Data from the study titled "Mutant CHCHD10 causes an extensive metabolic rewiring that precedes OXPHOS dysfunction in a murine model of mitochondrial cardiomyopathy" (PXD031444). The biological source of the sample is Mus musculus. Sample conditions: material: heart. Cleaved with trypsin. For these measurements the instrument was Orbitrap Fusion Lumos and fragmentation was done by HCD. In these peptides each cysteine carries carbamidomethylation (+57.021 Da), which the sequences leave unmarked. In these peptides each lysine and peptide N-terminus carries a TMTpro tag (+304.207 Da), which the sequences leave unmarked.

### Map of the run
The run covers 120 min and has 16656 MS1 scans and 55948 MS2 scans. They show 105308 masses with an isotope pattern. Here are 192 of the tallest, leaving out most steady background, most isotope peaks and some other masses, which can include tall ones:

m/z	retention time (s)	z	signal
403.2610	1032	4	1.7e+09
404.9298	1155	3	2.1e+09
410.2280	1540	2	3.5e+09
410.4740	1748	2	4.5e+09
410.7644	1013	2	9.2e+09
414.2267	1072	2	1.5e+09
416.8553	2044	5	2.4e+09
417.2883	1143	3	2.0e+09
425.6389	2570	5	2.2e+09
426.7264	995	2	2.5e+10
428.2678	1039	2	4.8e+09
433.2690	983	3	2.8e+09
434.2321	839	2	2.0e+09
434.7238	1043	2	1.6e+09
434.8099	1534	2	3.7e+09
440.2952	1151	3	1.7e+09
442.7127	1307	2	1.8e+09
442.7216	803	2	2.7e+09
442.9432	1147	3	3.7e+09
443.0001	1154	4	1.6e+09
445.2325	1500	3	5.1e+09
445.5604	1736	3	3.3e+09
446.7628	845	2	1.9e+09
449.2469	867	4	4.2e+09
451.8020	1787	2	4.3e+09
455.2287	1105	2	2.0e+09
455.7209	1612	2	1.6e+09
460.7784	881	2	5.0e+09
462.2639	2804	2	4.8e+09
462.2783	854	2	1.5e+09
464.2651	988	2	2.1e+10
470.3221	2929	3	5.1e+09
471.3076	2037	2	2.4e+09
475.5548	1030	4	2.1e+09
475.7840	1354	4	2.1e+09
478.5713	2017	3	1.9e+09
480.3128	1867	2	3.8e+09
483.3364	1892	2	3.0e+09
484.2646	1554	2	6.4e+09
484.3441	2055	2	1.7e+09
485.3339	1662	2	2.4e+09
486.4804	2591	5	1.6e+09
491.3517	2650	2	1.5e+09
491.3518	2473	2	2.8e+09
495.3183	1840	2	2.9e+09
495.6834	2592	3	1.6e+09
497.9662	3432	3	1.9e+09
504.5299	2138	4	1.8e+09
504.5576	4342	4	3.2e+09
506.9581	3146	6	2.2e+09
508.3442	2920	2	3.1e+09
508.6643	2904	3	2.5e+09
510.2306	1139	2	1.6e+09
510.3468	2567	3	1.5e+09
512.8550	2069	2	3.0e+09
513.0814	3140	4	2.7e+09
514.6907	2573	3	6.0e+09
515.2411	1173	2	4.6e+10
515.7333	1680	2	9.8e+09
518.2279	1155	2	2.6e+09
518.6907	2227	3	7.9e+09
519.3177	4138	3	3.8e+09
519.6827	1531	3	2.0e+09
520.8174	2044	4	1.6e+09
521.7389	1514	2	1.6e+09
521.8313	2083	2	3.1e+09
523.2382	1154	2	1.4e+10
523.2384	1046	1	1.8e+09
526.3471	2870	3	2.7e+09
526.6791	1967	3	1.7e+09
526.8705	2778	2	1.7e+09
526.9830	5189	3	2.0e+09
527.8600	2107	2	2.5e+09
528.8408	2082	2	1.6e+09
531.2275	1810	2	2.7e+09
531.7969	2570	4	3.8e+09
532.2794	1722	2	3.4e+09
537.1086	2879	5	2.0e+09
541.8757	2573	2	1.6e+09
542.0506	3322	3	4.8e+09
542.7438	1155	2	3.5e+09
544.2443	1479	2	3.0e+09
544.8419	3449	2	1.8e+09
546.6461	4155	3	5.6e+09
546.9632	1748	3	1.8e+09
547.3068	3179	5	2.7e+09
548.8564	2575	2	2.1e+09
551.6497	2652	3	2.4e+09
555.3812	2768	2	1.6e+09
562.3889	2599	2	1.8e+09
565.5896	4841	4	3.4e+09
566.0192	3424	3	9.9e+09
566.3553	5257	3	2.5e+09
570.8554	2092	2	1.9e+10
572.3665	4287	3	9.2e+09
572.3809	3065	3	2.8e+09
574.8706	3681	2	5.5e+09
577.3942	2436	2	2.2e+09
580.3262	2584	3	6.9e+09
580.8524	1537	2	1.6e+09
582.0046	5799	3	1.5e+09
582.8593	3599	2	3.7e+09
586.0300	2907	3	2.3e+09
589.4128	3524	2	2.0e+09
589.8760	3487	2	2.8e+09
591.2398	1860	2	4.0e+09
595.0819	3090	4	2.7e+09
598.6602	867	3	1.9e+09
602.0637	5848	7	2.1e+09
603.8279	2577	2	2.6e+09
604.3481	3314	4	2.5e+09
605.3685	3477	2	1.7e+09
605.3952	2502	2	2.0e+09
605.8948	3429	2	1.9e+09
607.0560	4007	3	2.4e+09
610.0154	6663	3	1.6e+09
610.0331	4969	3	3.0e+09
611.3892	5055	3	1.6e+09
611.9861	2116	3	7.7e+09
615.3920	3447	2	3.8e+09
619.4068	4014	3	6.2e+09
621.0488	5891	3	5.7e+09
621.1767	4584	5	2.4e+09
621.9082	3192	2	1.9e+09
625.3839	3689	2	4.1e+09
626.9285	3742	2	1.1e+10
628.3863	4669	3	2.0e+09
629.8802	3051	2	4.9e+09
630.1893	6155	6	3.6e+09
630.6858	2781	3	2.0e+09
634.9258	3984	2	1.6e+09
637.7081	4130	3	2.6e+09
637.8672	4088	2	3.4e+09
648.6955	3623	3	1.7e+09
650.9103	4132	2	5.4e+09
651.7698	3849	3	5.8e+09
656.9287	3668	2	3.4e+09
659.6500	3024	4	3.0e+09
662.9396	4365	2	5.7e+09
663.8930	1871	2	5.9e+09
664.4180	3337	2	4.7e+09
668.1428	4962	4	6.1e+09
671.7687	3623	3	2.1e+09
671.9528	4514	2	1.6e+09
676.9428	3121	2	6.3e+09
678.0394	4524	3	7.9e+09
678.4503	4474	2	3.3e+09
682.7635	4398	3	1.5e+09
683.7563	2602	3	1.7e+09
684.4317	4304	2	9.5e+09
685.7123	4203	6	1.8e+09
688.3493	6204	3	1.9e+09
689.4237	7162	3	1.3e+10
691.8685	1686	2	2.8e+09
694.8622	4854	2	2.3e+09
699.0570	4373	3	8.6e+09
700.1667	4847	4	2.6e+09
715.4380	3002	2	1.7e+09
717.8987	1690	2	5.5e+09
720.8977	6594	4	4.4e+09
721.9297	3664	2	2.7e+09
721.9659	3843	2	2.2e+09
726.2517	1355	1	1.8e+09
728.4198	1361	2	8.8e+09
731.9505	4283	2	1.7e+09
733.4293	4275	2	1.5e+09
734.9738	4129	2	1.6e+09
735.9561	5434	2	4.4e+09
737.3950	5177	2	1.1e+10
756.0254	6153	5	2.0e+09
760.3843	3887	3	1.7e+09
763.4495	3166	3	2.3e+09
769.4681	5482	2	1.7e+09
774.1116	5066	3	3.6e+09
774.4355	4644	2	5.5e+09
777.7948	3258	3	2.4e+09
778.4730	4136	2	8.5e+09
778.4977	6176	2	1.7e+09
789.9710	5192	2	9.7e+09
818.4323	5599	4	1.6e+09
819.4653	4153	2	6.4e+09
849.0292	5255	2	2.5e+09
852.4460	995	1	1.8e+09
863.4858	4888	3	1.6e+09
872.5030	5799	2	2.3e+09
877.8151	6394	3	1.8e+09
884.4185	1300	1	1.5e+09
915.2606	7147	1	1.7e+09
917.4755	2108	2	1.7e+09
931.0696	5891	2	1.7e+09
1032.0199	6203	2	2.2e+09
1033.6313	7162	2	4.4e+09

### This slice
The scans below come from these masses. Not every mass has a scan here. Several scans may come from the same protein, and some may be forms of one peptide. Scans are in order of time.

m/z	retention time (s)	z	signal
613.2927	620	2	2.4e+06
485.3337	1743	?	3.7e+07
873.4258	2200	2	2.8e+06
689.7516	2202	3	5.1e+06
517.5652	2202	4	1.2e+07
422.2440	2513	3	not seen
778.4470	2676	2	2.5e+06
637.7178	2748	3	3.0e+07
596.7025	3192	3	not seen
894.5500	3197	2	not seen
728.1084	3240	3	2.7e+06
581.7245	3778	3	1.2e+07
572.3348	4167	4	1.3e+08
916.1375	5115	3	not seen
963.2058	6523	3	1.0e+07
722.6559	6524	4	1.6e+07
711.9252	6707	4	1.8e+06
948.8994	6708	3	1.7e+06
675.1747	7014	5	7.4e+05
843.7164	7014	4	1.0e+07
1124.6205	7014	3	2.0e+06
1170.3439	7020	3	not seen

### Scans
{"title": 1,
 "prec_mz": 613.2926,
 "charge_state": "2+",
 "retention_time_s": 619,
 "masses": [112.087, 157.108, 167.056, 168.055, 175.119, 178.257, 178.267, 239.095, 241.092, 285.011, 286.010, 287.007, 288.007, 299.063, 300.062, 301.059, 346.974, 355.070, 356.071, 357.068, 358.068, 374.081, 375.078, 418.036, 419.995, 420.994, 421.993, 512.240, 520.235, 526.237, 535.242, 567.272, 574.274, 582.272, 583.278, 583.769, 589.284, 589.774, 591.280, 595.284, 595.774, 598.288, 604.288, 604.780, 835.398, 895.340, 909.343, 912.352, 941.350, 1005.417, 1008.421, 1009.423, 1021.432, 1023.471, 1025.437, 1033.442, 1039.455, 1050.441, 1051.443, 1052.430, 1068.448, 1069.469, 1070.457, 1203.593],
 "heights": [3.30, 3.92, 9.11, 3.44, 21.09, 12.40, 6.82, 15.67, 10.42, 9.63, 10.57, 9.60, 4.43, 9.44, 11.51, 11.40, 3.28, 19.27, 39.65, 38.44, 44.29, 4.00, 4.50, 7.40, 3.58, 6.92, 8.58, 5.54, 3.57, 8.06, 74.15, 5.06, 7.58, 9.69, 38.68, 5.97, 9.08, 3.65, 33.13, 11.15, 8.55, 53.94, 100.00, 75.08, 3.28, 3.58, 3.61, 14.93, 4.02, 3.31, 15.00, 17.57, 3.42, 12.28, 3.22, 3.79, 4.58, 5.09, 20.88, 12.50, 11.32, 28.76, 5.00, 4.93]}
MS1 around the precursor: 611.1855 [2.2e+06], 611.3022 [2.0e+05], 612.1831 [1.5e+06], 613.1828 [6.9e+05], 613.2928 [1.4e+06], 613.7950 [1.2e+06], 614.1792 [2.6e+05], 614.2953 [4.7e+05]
Peak assignments: nothing assigned
Candidate: no peptide assigned

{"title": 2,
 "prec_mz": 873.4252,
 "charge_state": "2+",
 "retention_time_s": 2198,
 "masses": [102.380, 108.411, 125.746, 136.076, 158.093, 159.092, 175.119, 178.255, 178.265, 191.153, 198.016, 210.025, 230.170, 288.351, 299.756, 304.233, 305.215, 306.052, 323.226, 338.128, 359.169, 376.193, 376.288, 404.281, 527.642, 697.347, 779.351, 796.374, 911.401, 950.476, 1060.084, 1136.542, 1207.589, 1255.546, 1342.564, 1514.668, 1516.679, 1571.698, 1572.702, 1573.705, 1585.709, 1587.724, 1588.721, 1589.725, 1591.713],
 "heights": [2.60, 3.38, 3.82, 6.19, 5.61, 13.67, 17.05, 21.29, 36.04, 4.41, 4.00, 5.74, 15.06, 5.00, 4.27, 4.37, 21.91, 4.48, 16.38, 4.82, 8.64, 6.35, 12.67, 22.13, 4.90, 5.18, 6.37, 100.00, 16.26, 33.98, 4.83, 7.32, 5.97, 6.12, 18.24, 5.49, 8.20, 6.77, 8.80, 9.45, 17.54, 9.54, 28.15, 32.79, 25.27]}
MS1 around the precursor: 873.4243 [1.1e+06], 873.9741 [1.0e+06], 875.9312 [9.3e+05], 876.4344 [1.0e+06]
Peak assignments: y1+ 175.119, y3+ 376.193, y6+ 796.374, y7+ 911.401, y11+ 1342.564, b1+ 404.281, b6+ 950.476, b7+ 1136.542, b8+ 1207.589, y1-NH3+ 158.093, y3-NH3+ 359.169, y6-NH3+ 779.351, a1+ 376.288, imm Y 136.076, imm W 159.092, intact tag 305.215
Candidate: VSSQEDWAYNSR [99%]

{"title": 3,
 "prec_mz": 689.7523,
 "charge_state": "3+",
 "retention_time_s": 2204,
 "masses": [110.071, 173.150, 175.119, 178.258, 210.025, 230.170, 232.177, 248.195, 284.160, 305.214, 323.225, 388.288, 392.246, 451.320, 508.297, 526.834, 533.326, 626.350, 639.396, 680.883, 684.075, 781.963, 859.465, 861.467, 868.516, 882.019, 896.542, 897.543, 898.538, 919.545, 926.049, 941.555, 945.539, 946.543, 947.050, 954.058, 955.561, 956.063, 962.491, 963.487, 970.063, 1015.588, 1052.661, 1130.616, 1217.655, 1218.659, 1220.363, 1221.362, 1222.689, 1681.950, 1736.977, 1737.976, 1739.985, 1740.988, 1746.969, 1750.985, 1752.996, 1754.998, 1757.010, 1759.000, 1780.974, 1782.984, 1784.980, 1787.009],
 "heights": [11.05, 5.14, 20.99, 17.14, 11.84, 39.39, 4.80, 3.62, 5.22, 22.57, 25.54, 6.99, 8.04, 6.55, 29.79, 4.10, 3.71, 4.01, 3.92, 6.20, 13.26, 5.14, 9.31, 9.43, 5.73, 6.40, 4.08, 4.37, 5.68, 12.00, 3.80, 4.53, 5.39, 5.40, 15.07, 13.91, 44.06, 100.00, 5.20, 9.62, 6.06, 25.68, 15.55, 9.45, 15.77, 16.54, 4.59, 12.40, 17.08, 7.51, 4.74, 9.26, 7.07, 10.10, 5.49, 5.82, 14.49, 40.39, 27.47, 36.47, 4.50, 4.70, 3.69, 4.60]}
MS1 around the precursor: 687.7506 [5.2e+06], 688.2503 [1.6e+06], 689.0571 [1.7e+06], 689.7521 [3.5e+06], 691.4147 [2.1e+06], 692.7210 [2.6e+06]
Peak assignments: y1+ 175.119, y5+ 868.516, y6+ 1015.588, y6++ 508.297, y7+ 1130.616, y8++ 781.963, b1+ 392.246, b4+ 1052.661, b4++ 526.834, p-NH3+++ 684.075, intact tag 305.214
Candidate: SLKDFSSSKR [99%]

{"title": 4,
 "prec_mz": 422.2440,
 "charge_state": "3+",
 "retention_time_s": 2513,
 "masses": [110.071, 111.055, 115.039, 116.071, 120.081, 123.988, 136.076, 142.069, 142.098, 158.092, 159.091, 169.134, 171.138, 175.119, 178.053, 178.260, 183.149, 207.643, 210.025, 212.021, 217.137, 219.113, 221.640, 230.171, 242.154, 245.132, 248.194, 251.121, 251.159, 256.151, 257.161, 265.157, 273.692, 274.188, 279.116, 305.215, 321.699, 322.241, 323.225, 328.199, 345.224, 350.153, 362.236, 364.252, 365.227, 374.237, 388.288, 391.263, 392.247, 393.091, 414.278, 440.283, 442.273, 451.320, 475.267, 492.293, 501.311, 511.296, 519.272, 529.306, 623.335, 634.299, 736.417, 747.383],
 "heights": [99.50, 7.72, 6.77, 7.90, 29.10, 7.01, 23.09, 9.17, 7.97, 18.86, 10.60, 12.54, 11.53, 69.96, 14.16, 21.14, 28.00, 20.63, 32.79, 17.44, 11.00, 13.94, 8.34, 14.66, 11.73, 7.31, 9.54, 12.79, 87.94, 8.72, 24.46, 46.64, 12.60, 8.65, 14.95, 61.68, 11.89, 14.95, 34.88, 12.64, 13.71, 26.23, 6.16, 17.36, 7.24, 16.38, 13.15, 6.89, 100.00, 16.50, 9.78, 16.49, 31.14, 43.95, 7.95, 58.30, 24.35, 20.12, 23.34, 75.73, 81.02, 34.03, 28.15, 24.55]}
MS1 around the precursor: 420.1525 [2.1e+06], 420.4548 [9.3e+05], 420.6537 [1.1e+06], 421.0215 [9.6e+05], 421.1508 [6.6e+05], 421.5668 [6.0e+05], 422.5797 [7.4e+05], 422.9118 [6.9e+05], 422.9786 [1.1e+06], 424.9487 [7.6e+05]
Peak assignments: y1+ 175.119, y2+ 274.188, y3+ 345.224, y4+ 492.293, y5+ 623.335, y6+ 736.417, b1+ 392.247, b2+ 529.306, b2++ 265.157, b3++ 321.699, y1-NH3+ 158.092, y2-NH3+ 257.161, y3-NH3+ 328.199, y4-NH3+ 475.267, b2-H2O+ 511.296, b2-H2O++ 256.151, a1+ 364.252, a2+ 501.311, internal-LM-CO 217.137, internal-FA 219.113, internal-LM 245.132, internal-MF-CO 251.121, internal-MF 279.116, internal-MFA 350.153, imm H 110.071, imm F 120.081, intact tag 305.215
Candidate: SHLMFAVR [99%]

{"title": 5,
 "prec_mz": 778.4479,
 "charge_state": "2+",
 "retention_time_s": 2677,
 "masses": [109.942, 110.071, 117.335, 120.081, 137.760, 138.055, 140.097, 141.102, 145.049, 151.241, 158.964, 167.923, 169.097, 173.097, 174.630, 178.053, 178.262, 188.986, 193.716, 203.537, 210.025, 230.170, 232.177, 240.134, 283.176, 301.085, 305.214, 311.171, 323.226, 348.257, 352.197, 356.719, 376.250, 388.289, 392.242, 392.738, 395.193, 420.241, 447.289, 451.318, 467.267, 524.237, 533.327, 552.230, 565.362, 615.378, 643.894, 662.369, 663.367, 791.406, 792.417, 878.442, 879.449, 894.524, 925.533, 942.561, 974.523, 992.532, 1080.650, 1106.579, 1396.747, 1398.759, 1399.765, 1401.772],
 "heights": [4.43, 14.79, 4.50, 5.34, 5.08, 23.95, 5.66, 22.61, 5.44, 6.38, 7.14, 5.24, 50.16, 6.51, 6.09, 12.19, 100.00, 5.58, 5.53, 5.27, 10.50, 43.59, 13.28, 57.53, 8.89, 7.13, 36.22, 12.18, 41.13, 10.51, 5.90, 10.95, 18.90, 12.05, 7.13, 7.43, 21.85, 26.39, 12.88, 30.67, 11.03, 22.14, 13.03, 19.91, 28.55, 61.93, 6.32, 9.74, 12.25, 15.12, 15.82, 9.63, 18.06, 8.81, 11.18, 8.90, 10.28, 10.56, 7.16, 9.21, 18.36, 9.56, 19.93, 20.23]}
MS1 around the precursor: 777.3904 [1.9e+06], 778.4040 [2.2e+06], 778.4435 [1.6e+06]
Peak assignments: y1+ 451.318, y2+ 565.362, y5+ 894.524, b1+ 420.241, b2+ 533.327, b3+ 662.369, b4+ 791.406, b5+ 878.442, a1+ 392.242, intact tag 305.214
Candidate: DLEESINK [90%]

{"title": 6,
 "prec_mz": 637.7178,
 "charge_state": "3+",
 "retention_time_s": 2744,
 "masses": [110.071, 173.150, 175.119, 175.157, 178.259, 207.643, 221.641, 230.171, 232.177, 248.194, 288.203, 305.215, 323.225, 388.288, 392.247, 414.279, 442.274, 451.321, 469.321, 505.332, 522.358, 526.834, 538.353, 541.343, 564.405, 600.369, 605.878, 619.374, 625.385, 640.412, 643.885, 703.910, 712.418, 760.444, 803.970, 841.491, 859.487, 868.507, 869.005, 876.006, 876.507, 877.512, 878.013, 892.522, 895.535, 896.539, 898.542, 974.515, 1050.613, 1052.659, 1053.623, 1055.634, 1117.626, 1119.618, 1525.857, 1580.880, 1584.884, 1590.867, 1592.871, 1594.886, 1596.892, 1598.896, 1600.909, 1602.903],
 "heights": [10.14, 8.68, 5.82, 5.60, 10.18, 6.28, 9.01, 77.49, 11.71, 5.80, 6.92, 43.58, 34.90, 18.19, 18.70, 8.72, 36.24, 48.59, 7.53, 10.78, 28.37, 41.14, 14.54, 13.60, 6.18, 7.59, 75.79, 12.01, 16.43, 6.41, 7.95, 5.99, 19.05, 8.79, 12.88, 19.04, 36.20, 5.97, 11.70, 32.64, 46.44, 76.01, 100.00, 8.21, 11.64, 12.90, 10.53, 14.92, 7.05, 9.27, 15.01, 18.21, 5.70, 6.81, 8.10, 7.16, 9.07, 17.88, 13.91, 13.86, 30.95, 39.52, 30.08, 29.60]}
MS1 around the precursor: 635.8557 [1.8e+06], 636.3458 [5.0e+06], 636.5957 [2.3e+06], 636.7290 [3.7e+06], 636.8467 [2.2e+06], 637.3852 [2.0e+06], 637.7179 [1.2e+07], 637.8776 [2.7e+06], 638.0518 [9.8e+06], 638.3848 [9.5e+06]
Against scan 3, the neutral mass is about 156.10 Da lighter. The peaks in common include scan 3's b1+, b4+ and b4++. Shifted by that mass, divided by the ion's charge: scan 3's y5+ to 712.418 (y4+ here), y6+ to 859.487 (y5+ here), y7+ to 974.515 (y6+ here), y8++ to 703.910 (y7++ here).
Peak assignments: y1+ 451.321, y2+ 538.353, y3+ 625.385, y4+ 712.418, y5+ 859.487, y6+ 974.515, y7++ 703.910, b1+ 392.247, b2+ 505.332, b3++ 469.321, b4+ 1052.659, b4++ 526.834, b5++ 600.369, b6++ 643.885, intact tag 305.215
Candidate: SLKDFSSSK [99%]

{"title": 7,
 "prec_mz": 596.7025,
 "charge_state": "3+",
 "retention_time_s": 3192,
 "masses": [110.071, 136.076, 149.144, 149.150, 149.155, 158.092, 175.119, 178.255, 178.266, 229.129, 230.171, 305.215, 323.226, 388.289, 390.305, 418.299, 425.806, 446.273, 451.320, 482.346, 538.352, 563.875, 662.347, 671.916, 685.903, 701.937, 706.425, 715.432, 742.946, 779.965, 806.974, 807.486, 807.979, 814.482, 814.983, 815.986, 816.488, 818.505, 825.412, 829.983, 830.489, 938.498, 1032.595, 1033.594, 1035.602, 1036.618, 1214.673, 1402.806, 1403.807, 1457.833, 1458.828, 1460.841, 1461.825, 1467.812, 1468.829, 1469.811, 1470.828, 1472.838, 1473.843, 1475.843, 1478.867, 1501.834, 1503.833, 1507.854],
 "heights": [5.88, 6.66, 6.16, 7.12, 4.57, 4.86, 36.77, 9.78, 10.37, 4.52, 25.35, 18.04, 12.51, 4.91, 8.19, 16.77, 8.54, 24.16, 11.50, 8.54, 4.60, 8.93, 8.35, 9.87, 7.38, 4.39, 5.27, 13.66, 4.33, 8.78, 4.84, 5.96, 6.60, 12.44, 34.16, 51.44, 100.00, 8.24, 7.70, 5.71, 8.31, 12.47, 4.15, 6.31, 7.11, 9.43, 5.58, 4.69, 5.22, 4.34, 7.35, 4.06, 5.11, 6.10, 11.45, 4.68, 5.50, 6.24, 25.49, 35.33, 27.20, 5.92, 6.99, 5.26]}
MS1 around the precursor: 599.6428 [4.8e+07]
Peak assignments: y1+ 175.119, y4+ 446.273, y6+ 662.347, y7+ 825.412, y8+ 938.498, y9++ 685.903, b1+ 418.299, b2++ 425.806, b3++ 482.346, b4++ 563.875, b6++ 671.916, b7++ 715.432, b9++ 807.486, y1-NH3+ 158.092, y2-NH3+ 229.129, b7-H2O++ 706.425, a1+ 390.305, imm Y 136.076, intact tag 305.215
Candidate: IKLYSESLAR [99%]

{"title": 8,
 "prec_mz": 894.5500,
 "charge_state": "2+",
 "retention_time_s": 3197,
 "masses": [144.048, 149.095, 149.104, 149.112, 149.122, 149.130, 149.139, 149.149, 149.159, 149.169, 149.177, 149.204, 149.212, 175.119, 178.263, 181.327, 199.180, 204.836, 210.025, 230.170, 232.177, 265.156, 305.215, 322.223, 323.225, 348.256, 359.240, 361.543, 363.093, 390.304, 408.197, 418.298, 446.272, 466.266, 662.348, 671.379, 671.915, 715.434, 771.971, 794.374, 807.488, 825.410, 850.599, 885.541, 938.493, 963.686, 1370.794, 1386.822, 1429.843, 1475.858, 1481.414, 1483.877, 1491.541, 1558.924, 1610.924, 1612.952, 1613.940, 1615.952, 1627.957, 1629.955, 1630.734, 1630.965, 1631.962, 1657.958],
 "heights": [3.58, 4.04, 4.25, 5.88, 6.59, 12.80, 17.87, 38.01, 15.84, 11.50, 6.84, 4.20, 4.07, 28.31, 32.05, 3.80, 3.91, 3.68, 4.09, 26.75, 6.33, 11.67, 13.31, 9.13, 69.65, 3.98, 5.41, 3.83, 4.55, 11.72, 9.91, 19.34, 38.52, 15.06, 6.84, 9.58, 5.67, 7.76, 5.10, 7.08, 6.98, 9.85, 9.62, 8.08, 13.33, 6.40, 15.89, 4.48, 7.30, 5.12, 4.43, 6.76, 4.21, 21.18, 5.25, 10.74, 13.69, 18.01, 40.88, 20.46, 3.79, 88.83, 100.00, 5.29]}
The same neutral mass as scan 7, at another charge and at about the same time. Recurring here: scan 7's b6++, b7++, b9++, y1+, y4+, y6+, y7+ and y8+.
Peak assignments: y1+ 175.119, y3+ 359.240, y4+ 446.272, y6+ 662.348, y7+ 825.410, y8+ 938.493, y9+ 1370.794, b1+ 418.298, b2+ 850.599, b3+ 963.686, b6++ 671.915, b7+ 1429.843, b7++ 715.434, b8++ 771.971, b9++ 807.488, a1+ 390.304, p-H2O++ 885.541, intact tag 305.215
Candidate: IKLYSESLAR [99%]

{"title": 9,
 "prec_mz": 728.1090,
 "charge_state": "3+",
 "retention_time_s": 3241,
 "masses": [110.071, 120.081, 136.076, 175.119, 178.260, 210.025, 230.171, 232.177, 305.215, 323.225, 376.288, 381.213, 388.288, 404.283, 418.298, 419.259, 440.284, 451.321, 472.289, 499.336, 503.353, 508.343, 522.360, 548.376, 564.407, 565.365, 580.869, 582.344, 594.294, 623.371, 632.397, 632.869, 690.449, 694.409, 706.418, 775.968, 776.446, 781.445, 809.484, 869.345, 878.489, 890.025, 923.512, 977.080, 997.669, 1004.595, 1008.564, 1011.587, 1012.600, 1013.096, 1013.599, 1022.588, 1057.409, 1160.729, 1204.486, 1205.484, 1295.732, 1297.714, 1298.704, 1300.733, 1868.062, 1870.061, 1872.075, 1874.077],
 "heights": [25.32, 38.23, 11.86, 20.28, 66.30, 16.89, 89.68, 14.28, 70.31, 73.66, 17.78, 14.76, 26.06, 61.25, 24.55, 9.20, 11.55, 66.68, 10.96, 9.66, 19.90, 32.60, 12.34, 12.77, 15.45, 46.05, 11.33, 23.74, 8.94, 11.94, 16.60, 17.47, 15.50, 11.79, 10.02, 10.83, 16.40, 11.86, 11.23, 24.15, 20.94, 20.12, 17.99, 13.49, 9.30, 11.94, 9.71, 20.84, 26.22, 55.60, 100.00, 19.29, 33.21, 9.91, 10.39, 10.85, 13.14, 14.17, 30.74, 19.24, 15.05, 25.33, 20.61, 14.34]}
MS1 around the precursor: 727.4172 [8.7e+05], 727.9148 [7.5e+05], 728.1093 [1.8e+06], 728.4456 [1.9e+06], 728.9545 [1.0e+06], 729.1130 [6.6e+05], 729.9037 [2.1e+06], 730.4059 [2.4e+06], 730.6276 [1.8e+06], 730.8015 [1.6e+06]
Peak assignments: y1+ 451.321, y2+ 508.343, y3+ 565.365, y4+ 997.669, y4++ 499.336, y5+ 1160.729, y5++ 580.869, y9++ 775.968, y11++ 890.025, b1+ 404.283, b2+ 503.353, b3+ 632.397, b5+ 776.446, b6+ 923.512, b7+ 1022.588, b9++ 809.484, a1+ 376.288, imm F 120.081, imm Y 136.076, intact tag 305.215
Candidate: VVEGSFVYKGGK [99%]

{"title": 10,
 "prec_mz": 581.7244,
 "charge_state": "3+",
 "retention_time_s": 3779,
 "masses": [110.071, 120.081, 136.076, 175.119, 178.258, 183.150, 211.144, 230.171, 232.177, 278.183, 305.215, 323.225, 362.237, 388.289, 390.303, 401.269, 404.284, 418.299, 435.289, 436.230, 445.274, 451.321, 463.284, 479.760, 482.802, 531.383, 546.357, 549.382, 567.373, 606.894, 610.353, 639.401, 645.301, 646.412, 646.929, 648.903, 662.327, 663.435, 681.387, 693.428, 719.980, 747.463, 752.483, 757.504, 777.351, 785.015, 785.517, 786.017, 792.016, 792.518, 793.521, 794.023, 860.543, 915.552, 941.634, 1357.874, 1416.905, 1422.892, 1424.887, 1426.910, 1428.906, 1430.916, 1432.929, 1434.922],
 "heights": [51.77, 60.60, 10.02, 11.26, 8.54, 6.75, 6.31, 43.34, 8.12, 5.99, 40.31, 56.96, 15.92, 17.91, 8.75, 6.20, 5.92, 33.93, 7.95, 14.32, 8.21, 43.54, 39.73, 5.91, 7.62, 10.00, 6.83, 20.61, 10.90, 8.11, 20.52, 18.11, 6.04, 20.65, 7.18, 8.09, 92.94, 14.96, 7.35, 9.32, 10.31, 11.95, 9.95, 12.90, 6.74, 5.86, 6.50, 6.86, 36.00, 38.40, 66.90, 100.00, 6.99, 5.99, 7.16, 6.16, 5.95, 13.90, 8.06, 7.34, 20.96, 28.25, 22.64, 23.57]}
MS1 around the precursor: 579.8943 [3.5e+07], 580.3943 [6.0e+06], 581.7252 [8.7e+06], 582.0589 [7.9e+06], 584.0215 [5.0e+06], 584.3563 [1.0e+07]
Peak assignments: y1+ 451.321, y4++ 549.382, y5++ 606.894, y6++ 663.435, b1+ 418.299, b2+ 531.383, b3+ 646.412, b4+ 747.463, b5+ 860.543, b6++ 646.929, a1+ 390.303, intact tag 305.215
Candidate: LLDTLKK [90%]

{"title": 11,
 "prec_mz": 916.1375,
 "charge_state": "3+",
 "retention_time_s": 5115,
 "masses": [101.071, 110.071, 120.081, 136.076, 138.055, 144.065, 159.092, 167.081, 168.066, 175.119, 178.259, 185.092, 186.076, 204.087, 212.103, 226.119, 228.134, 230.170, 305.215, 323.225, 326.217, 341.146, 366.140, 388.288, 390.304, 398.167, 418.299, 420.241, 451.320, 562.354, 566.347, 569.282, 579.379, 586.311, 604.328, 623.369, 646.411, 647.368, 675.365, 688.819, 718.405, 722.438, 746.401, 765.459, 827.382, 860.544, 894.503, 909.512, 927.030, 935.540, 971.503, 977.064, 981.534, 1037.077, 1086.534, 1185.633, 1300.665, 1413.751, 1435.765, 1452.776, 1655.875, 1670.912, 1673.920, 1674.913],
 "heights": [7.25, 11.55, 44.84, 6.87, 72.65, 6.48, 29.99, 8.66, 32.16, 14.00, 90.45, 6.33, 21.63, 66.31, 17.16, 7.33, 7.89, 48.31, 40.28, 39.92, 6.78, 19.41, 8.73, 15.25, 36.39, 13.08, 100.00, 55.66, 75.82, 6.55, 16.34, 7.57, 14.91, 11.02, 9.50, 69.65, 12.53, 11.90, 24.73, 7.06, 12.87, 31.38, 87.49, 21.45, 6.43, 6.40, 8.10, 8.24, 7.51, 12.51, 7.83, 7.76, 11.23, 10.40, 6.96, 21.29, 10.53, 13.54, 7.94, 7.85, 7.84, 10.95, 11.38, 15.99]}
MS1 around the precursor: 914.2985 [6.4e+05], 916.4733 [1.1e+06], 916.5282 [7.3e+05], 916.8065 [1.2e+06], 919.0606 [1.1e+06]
Peak assignments: y1+ 451.320, y2+ 579.379, y3+ 765.459, y4+ 894.503, y5+ 981.534, y9+ 1452.776, b1+ 418.299, y2-NH3+ 562.354, y9-NH3+ 1435.765, a1+ 390.304, ox HexNAc fragment 138.055, ox HexNAc fragment 144.065, ox HexNAc-2H2O 168.066, ox HexNAc-H2O 186.076, ox HexNAc 204.087, ox HexHexNAc 366.140, Y0++ 935.540, Y1++ 1037.077, Y4++ 1300.665, internal-NL 228.134, imm Q 101.071, imm F 120.081, imm W 159.092, intact tag 305.215
Candidate: IPFNLSEWQK carrying about 876 Da of N-glycan of unsettled composition [90%]

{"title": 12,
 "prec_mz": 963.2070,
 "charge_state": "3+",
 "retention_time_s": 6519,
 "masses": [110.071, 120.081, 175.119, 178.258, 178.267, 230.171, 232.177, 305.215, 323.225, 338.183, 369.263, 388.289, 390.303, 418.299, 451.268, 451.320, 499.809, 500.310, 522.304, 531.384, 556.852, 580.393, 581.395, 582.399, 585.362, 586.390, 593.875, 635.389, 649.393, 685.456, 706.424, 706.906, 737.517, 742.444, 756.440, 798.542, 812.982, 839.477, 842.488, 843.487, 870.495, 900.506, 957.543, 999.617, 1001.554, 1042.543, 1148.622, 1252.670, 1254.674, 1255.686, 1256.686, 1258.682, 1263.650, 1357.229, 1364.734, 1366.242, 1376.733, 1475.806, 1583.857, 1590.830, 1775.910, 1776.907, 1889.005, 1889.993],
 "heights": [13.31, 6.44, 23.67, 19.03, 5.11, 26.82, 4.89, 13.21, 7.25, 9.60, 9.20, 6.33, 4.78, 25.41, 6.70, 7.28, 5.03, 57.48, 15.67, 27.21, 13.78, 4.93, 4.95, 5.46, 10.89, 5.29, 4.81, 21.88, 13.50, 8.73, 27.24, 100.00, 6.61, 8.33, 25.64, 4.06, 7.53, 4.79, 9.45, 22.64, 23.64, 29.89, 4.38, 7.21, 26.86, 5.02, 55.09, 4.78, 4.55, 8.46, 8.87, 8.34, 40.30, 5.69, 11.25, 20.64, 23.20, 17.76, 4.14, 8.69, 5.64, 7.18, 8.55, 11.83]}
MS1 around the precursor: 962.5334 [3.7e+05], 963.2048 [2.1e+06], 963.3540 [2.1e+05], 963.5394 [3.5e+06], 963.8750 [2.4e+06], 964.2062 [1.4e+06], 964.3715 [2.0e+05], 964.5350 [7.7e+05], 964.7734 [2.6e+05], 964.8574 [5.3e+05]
Peak assignments: y1+ 175.119, y2+ 338.183, y3+ 451.268, y4+ 522.304, y5+ 635.389, y6+ 706.424, y7+ 843.487, y8+ 900.506, y9+ 1001.554, y10+ 1148.622, y11+ 1263.650, y12+ 1376.733, y13+ 1475.806, y14+ 1590.830, y16+ 1775.910, y17+ 1889.005, b1+ 737.517, b1++ 369.263, b3+ 999.617, b3++ 500.310, b4++ 556.852, b5++ 585.362, b6++ 649.393, b7++ 706.906, b8++ 756.440, b9++ 812.982, b10++ 870.495, imm H 110.071, imm F 120.081, intact tag 305.215, y16+ isotope 1776.907, y17+ isotope 1889.993
Candidate: KFDLGQDVIDFTGHALALYR [99%]

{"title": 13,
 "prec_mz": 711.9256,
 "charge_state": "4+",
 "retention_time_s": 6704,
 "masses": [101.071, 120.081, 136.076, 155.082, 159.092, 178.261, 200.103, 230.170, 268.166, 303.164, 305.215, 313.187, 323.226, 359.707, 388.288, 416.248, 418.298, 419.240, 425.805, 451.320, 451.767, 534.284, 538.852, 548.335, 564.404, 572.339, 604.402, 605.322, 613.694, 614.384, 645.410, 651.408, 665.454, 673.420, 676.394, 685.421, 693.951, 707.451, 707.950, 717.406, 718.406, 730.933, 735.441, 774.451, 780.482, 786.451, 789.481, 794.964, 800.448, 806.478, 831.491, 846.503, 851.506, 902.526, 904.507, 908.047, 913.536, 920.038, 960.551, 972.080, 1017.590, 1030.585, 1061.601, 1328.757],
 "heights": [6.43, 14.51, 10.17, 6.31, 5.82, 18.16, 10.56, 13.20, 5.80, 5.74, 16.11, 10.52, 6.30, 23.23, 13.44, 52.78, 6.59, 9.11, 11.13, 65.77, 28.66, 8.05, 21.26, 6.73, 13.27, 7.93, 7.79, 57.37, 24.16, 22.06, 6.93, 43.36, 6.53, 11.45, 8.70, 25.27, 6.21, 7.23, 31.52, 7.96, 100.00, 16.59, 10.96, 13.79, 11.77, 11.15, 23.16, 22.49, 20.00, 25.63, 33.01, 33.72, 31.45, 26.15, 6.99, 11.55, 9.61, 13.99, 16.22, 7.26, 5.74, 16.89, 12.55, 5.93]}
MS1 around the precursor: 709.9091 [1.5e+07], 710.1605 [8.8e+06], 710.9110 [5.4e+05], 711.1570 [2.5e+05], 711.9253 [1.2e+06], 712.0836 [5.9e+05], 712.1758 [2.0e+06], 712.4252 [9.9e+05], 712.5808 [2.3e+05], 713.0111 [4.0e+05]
Peak assignments: y1+ 451.320, y2+ 614.384, y3+ 685.421, y4+ 800.448, y5+ 913.536, y6++ 673.420, y7++ 730.933, y8++ 794.964, y9++ 851.506, y10++ 908.047, y11++ 972.080, b2+ 534.284, b3+ 605.322, b4+ 718.406, b5+ 831.491, b6+ 902.526, b7+ 1030.585, y8-NH3++ 786.451, internal-AQ 200.103, internal-LAQ 313.187, internal-DK 548.335, internal-QDK 676.394, internal-IQDK 789.481, imm Q 101.071, imm Y 136.076, intact tag 305.215
Candidate: DNALLAQLIQDKLDAYK [99%]

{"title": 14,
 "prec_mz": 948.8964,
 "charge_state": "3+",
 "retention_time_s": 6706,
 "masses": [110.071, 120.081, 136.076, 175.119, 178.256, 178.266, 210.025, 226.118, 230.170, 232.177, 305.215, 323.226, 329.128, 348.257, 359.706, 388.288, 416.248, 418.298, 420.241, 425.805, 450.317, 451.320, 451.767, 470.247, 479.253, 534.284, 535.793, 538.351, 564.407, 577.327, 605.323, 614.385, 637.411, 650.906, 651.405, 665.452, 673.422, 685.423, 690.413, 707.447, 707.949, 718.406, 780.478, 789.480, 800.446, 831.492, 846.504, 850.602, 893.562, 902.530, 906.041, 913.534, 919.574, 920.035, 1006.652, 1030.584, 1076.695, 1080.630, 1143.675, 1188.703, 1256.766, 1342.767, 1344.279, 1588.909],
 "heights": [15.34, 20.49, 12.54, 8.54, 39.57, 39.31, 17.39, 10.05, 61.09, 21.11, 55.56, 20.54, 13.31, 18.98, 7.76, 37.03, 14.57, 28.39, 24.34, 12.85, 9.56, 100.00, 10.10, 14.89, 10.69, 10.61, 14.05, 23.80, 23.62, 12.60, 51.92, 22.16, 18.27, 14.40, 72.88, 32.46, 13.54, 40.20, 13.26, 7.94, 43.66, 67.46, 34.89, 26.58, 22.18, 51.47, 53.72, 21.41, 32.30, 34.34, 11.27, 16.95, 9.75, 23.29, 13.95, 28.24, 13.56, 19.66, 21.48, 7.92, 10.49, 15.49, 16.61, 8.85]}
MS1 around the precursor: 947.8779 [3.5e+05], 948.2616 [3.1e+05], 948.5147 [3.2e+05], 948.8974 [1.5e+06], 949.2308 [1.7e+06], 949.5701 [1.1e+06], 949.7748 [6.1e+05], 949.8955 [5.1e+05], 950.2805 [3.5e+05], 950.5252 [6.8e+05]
Same neutral mass as scan 13, at another charge and at about the same time. Shared peaks include that scan's b6+, b7+, y1+, y2+, y3+, y4+, y5+ and y6++.
Peak assignments: y1+ 451.320, y2+ 614.385, y3+ 685.423, y4+ 800.446, y5+ 913.534, y6++ 673.422, y8+ 1588.909, b1+ 420.241, b2+ 534.284, b3+ 605.323, b4+ 718.406, b5+ 831.492, b6+ 902.530, b7+ 1030.584, b8+ 1143.675, b9+ 1256.766, b14++ 1080.630, a3+ 577.327, a4+ 690.413, internal-IQDK 789.480, imm Y 136.076, intact tag 305.215
Candidate: DNALLAQLIQDKLDAYK [99%]

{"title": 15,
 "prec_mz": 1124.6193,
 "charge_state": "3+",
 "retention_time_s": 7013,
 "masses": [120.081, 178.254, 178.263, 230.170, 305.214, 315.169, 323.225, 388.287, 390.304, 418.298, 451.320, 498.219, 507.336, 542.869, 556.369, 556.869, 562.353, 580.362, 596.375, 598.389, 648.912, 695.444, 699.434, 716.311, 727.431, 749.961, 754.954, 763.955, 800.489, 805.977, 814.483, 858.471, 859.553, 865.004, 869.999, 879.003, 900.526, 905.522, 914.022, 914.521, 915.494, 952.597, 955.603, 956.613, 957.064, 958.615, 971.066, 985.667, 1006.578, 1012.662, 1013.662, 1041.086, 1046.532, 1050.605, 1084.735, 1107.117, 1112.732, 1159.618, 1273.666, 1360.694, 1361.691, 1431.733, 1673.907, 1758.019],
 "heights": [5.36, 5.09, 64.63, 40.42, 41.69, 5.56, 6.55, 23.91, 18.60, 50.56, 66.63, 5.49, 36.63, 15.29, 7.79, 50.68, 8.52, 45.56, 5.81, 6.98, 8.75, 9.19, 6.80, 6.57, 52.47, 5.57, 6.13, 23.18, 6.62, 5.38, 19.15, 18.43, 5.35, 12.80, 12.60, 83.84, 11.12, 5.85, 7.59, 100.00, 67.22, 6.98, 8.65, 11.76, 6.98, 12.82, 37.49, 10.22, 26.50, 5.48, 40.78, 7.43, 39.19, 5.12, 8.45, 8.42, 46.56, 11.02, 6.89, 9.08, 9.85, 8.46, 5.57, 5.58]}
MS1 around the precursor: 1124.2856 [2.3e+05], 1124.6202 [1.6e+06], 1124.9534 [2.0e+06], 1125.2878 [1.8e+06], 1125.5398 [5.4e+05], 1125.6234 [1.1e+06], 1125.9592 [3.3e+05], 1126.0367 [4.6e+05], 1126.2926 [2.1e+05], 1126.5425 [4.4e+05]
Peak assignments: y1+ 451.320, y2+ 580.362, y3+ 727.431, y4+ 858.471, y5+ 915.494, y6+ 1046.532, y7+ 1159.618, y8+ 1273.666, y9+ 1360.694, y10+ 1431.733, b1+ 418.298, b3+ 1013.662, b3++ 507.336, b4+ 1112.732, b4++ 556.869, b6++ 648.912, b7++ 699.434, b8++ 763.955, b9++ 814.483, b10++ 879.003, b11++ 914.521, b12++ 971.066, b13++ 1006.578, b15++ 1107.117, y2-H2O+ 562.353, b8-H2O++ 754.954, b10-H2O++ 869.999, b11-H2O++ 905.522, b14-H2O++ 1041.086, a1+ 390.304, a3+ 985.667, a4+ 1084.735, internal-SNL 315.169, internal-YK 596.375, internal-YKV 695.444, imm F 120.081, intact tag 305.214, y9+ isotope 1361.691
Candidate: IYKVPSTETEALASNLMGMFEK [99%]

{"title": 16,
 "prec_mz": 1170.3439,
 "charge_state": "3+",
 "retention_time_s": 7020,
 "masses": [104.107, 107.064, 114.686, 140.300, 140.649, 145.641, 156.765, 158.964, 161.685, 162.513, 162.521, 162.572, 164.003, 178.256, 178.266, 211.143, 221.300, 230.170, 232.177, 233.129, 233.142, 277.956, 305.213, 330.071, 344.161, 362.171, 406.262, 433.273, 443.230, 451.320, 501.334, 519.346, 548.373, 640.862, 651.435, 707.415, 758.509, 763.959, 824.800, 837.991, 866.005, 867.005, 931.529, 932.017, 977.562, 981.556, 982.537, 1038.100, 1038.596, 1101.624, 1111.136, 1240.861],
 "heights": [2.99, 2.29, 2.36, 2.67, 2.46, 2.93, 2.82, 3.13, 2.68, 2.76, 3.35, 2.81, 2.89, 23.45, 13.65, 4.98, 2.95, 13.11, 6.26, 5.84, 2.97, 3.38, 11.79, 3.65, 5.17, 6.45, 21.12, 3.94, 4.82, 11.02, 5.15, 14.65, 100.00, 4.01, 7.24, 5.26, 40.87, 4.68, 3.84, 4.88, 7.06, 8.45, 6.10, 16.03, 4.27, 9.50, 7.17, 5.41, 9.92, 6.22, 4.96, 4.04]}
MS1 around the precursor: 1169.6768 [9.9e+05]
Peak assignments: nothing assigned
Candidate: no reliable match

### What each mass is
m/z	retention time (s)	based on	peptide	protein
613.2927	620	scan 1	unassigned	-
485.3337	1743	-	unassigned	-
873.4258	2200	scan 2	VSSQEDWAYNSR	Manba
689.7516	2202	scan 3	SLKDFSSSKR	Stxbp1
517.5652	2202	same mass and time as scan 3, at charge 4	SLKDFSSSKR	Stxbp1
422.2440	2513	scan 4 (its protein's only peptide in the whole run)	SHLMFAVR	Tsc22d4 (rests on one peptide)
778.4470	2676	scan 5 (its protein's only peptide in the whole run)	DLEESINK	Clasp1 (rests on one peptide)
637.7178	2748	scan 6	SLKDFSSSK	Stxbp1
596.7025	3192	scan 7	IKLYSESLAR	Gdi1 (or a close relative)
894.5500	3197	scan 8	IKLYSESLAR	Gdi1 (or a close relative)
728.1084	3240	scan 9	VVEGSFVYKGGK	Gdi1
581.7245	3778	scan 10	LLDTLKK	Stxbp1
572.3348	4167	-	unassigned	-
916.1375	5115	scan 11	IPFNLSEWQK carrying about 876 Da of N-glycan of unsettled composition	Manba
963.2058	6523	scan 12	KFDLGQDVIDFTGHALALYR	Gdi1
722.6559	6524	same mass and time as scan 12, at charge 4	KFDLGQDVIDFTGHALALYR	Gdi1
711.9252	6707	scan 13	DNALLAQLIQDKLDAYK	Stxbp1
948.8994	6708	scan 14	DNALLAQLIQDKLDAYK	Stxbp1
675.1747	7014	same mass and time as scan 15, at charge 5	IYKVPSTETEALASNLMGMFEK	Gdi1
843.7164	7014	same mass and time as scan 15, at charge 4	IYKVPSTETEALASNLMGMFEK	Gdi1
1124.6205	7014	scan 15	IYKVPSTETEALASNLMGMFEK	Gdi1
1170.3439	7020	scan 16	unassigned	-

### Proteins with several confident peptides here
- Scans 2 and 11: 2 peptides of Beta-mannosidase (Manba, Q8K2I4). These scans cover residues 86-95 and 569-580 of its 879 residues.
- Scans 3, 6, 10, 13 and 14: 4 peptides of Syntaxin-binding protein 1 (Stxbp1, O08599). These scans cover residues 197-213, 306-315 and 578-584 of its 594 residues.
- Scans 7, 8, 9, 12 and 15: 4 peptides of Rab GDP dissociation inhibitor alpha (Gdi1, P50396). These scans cover residues 104-137, 174-193 and 209-218 of its 447 residues. 1 of the peptides could also come from a close relative.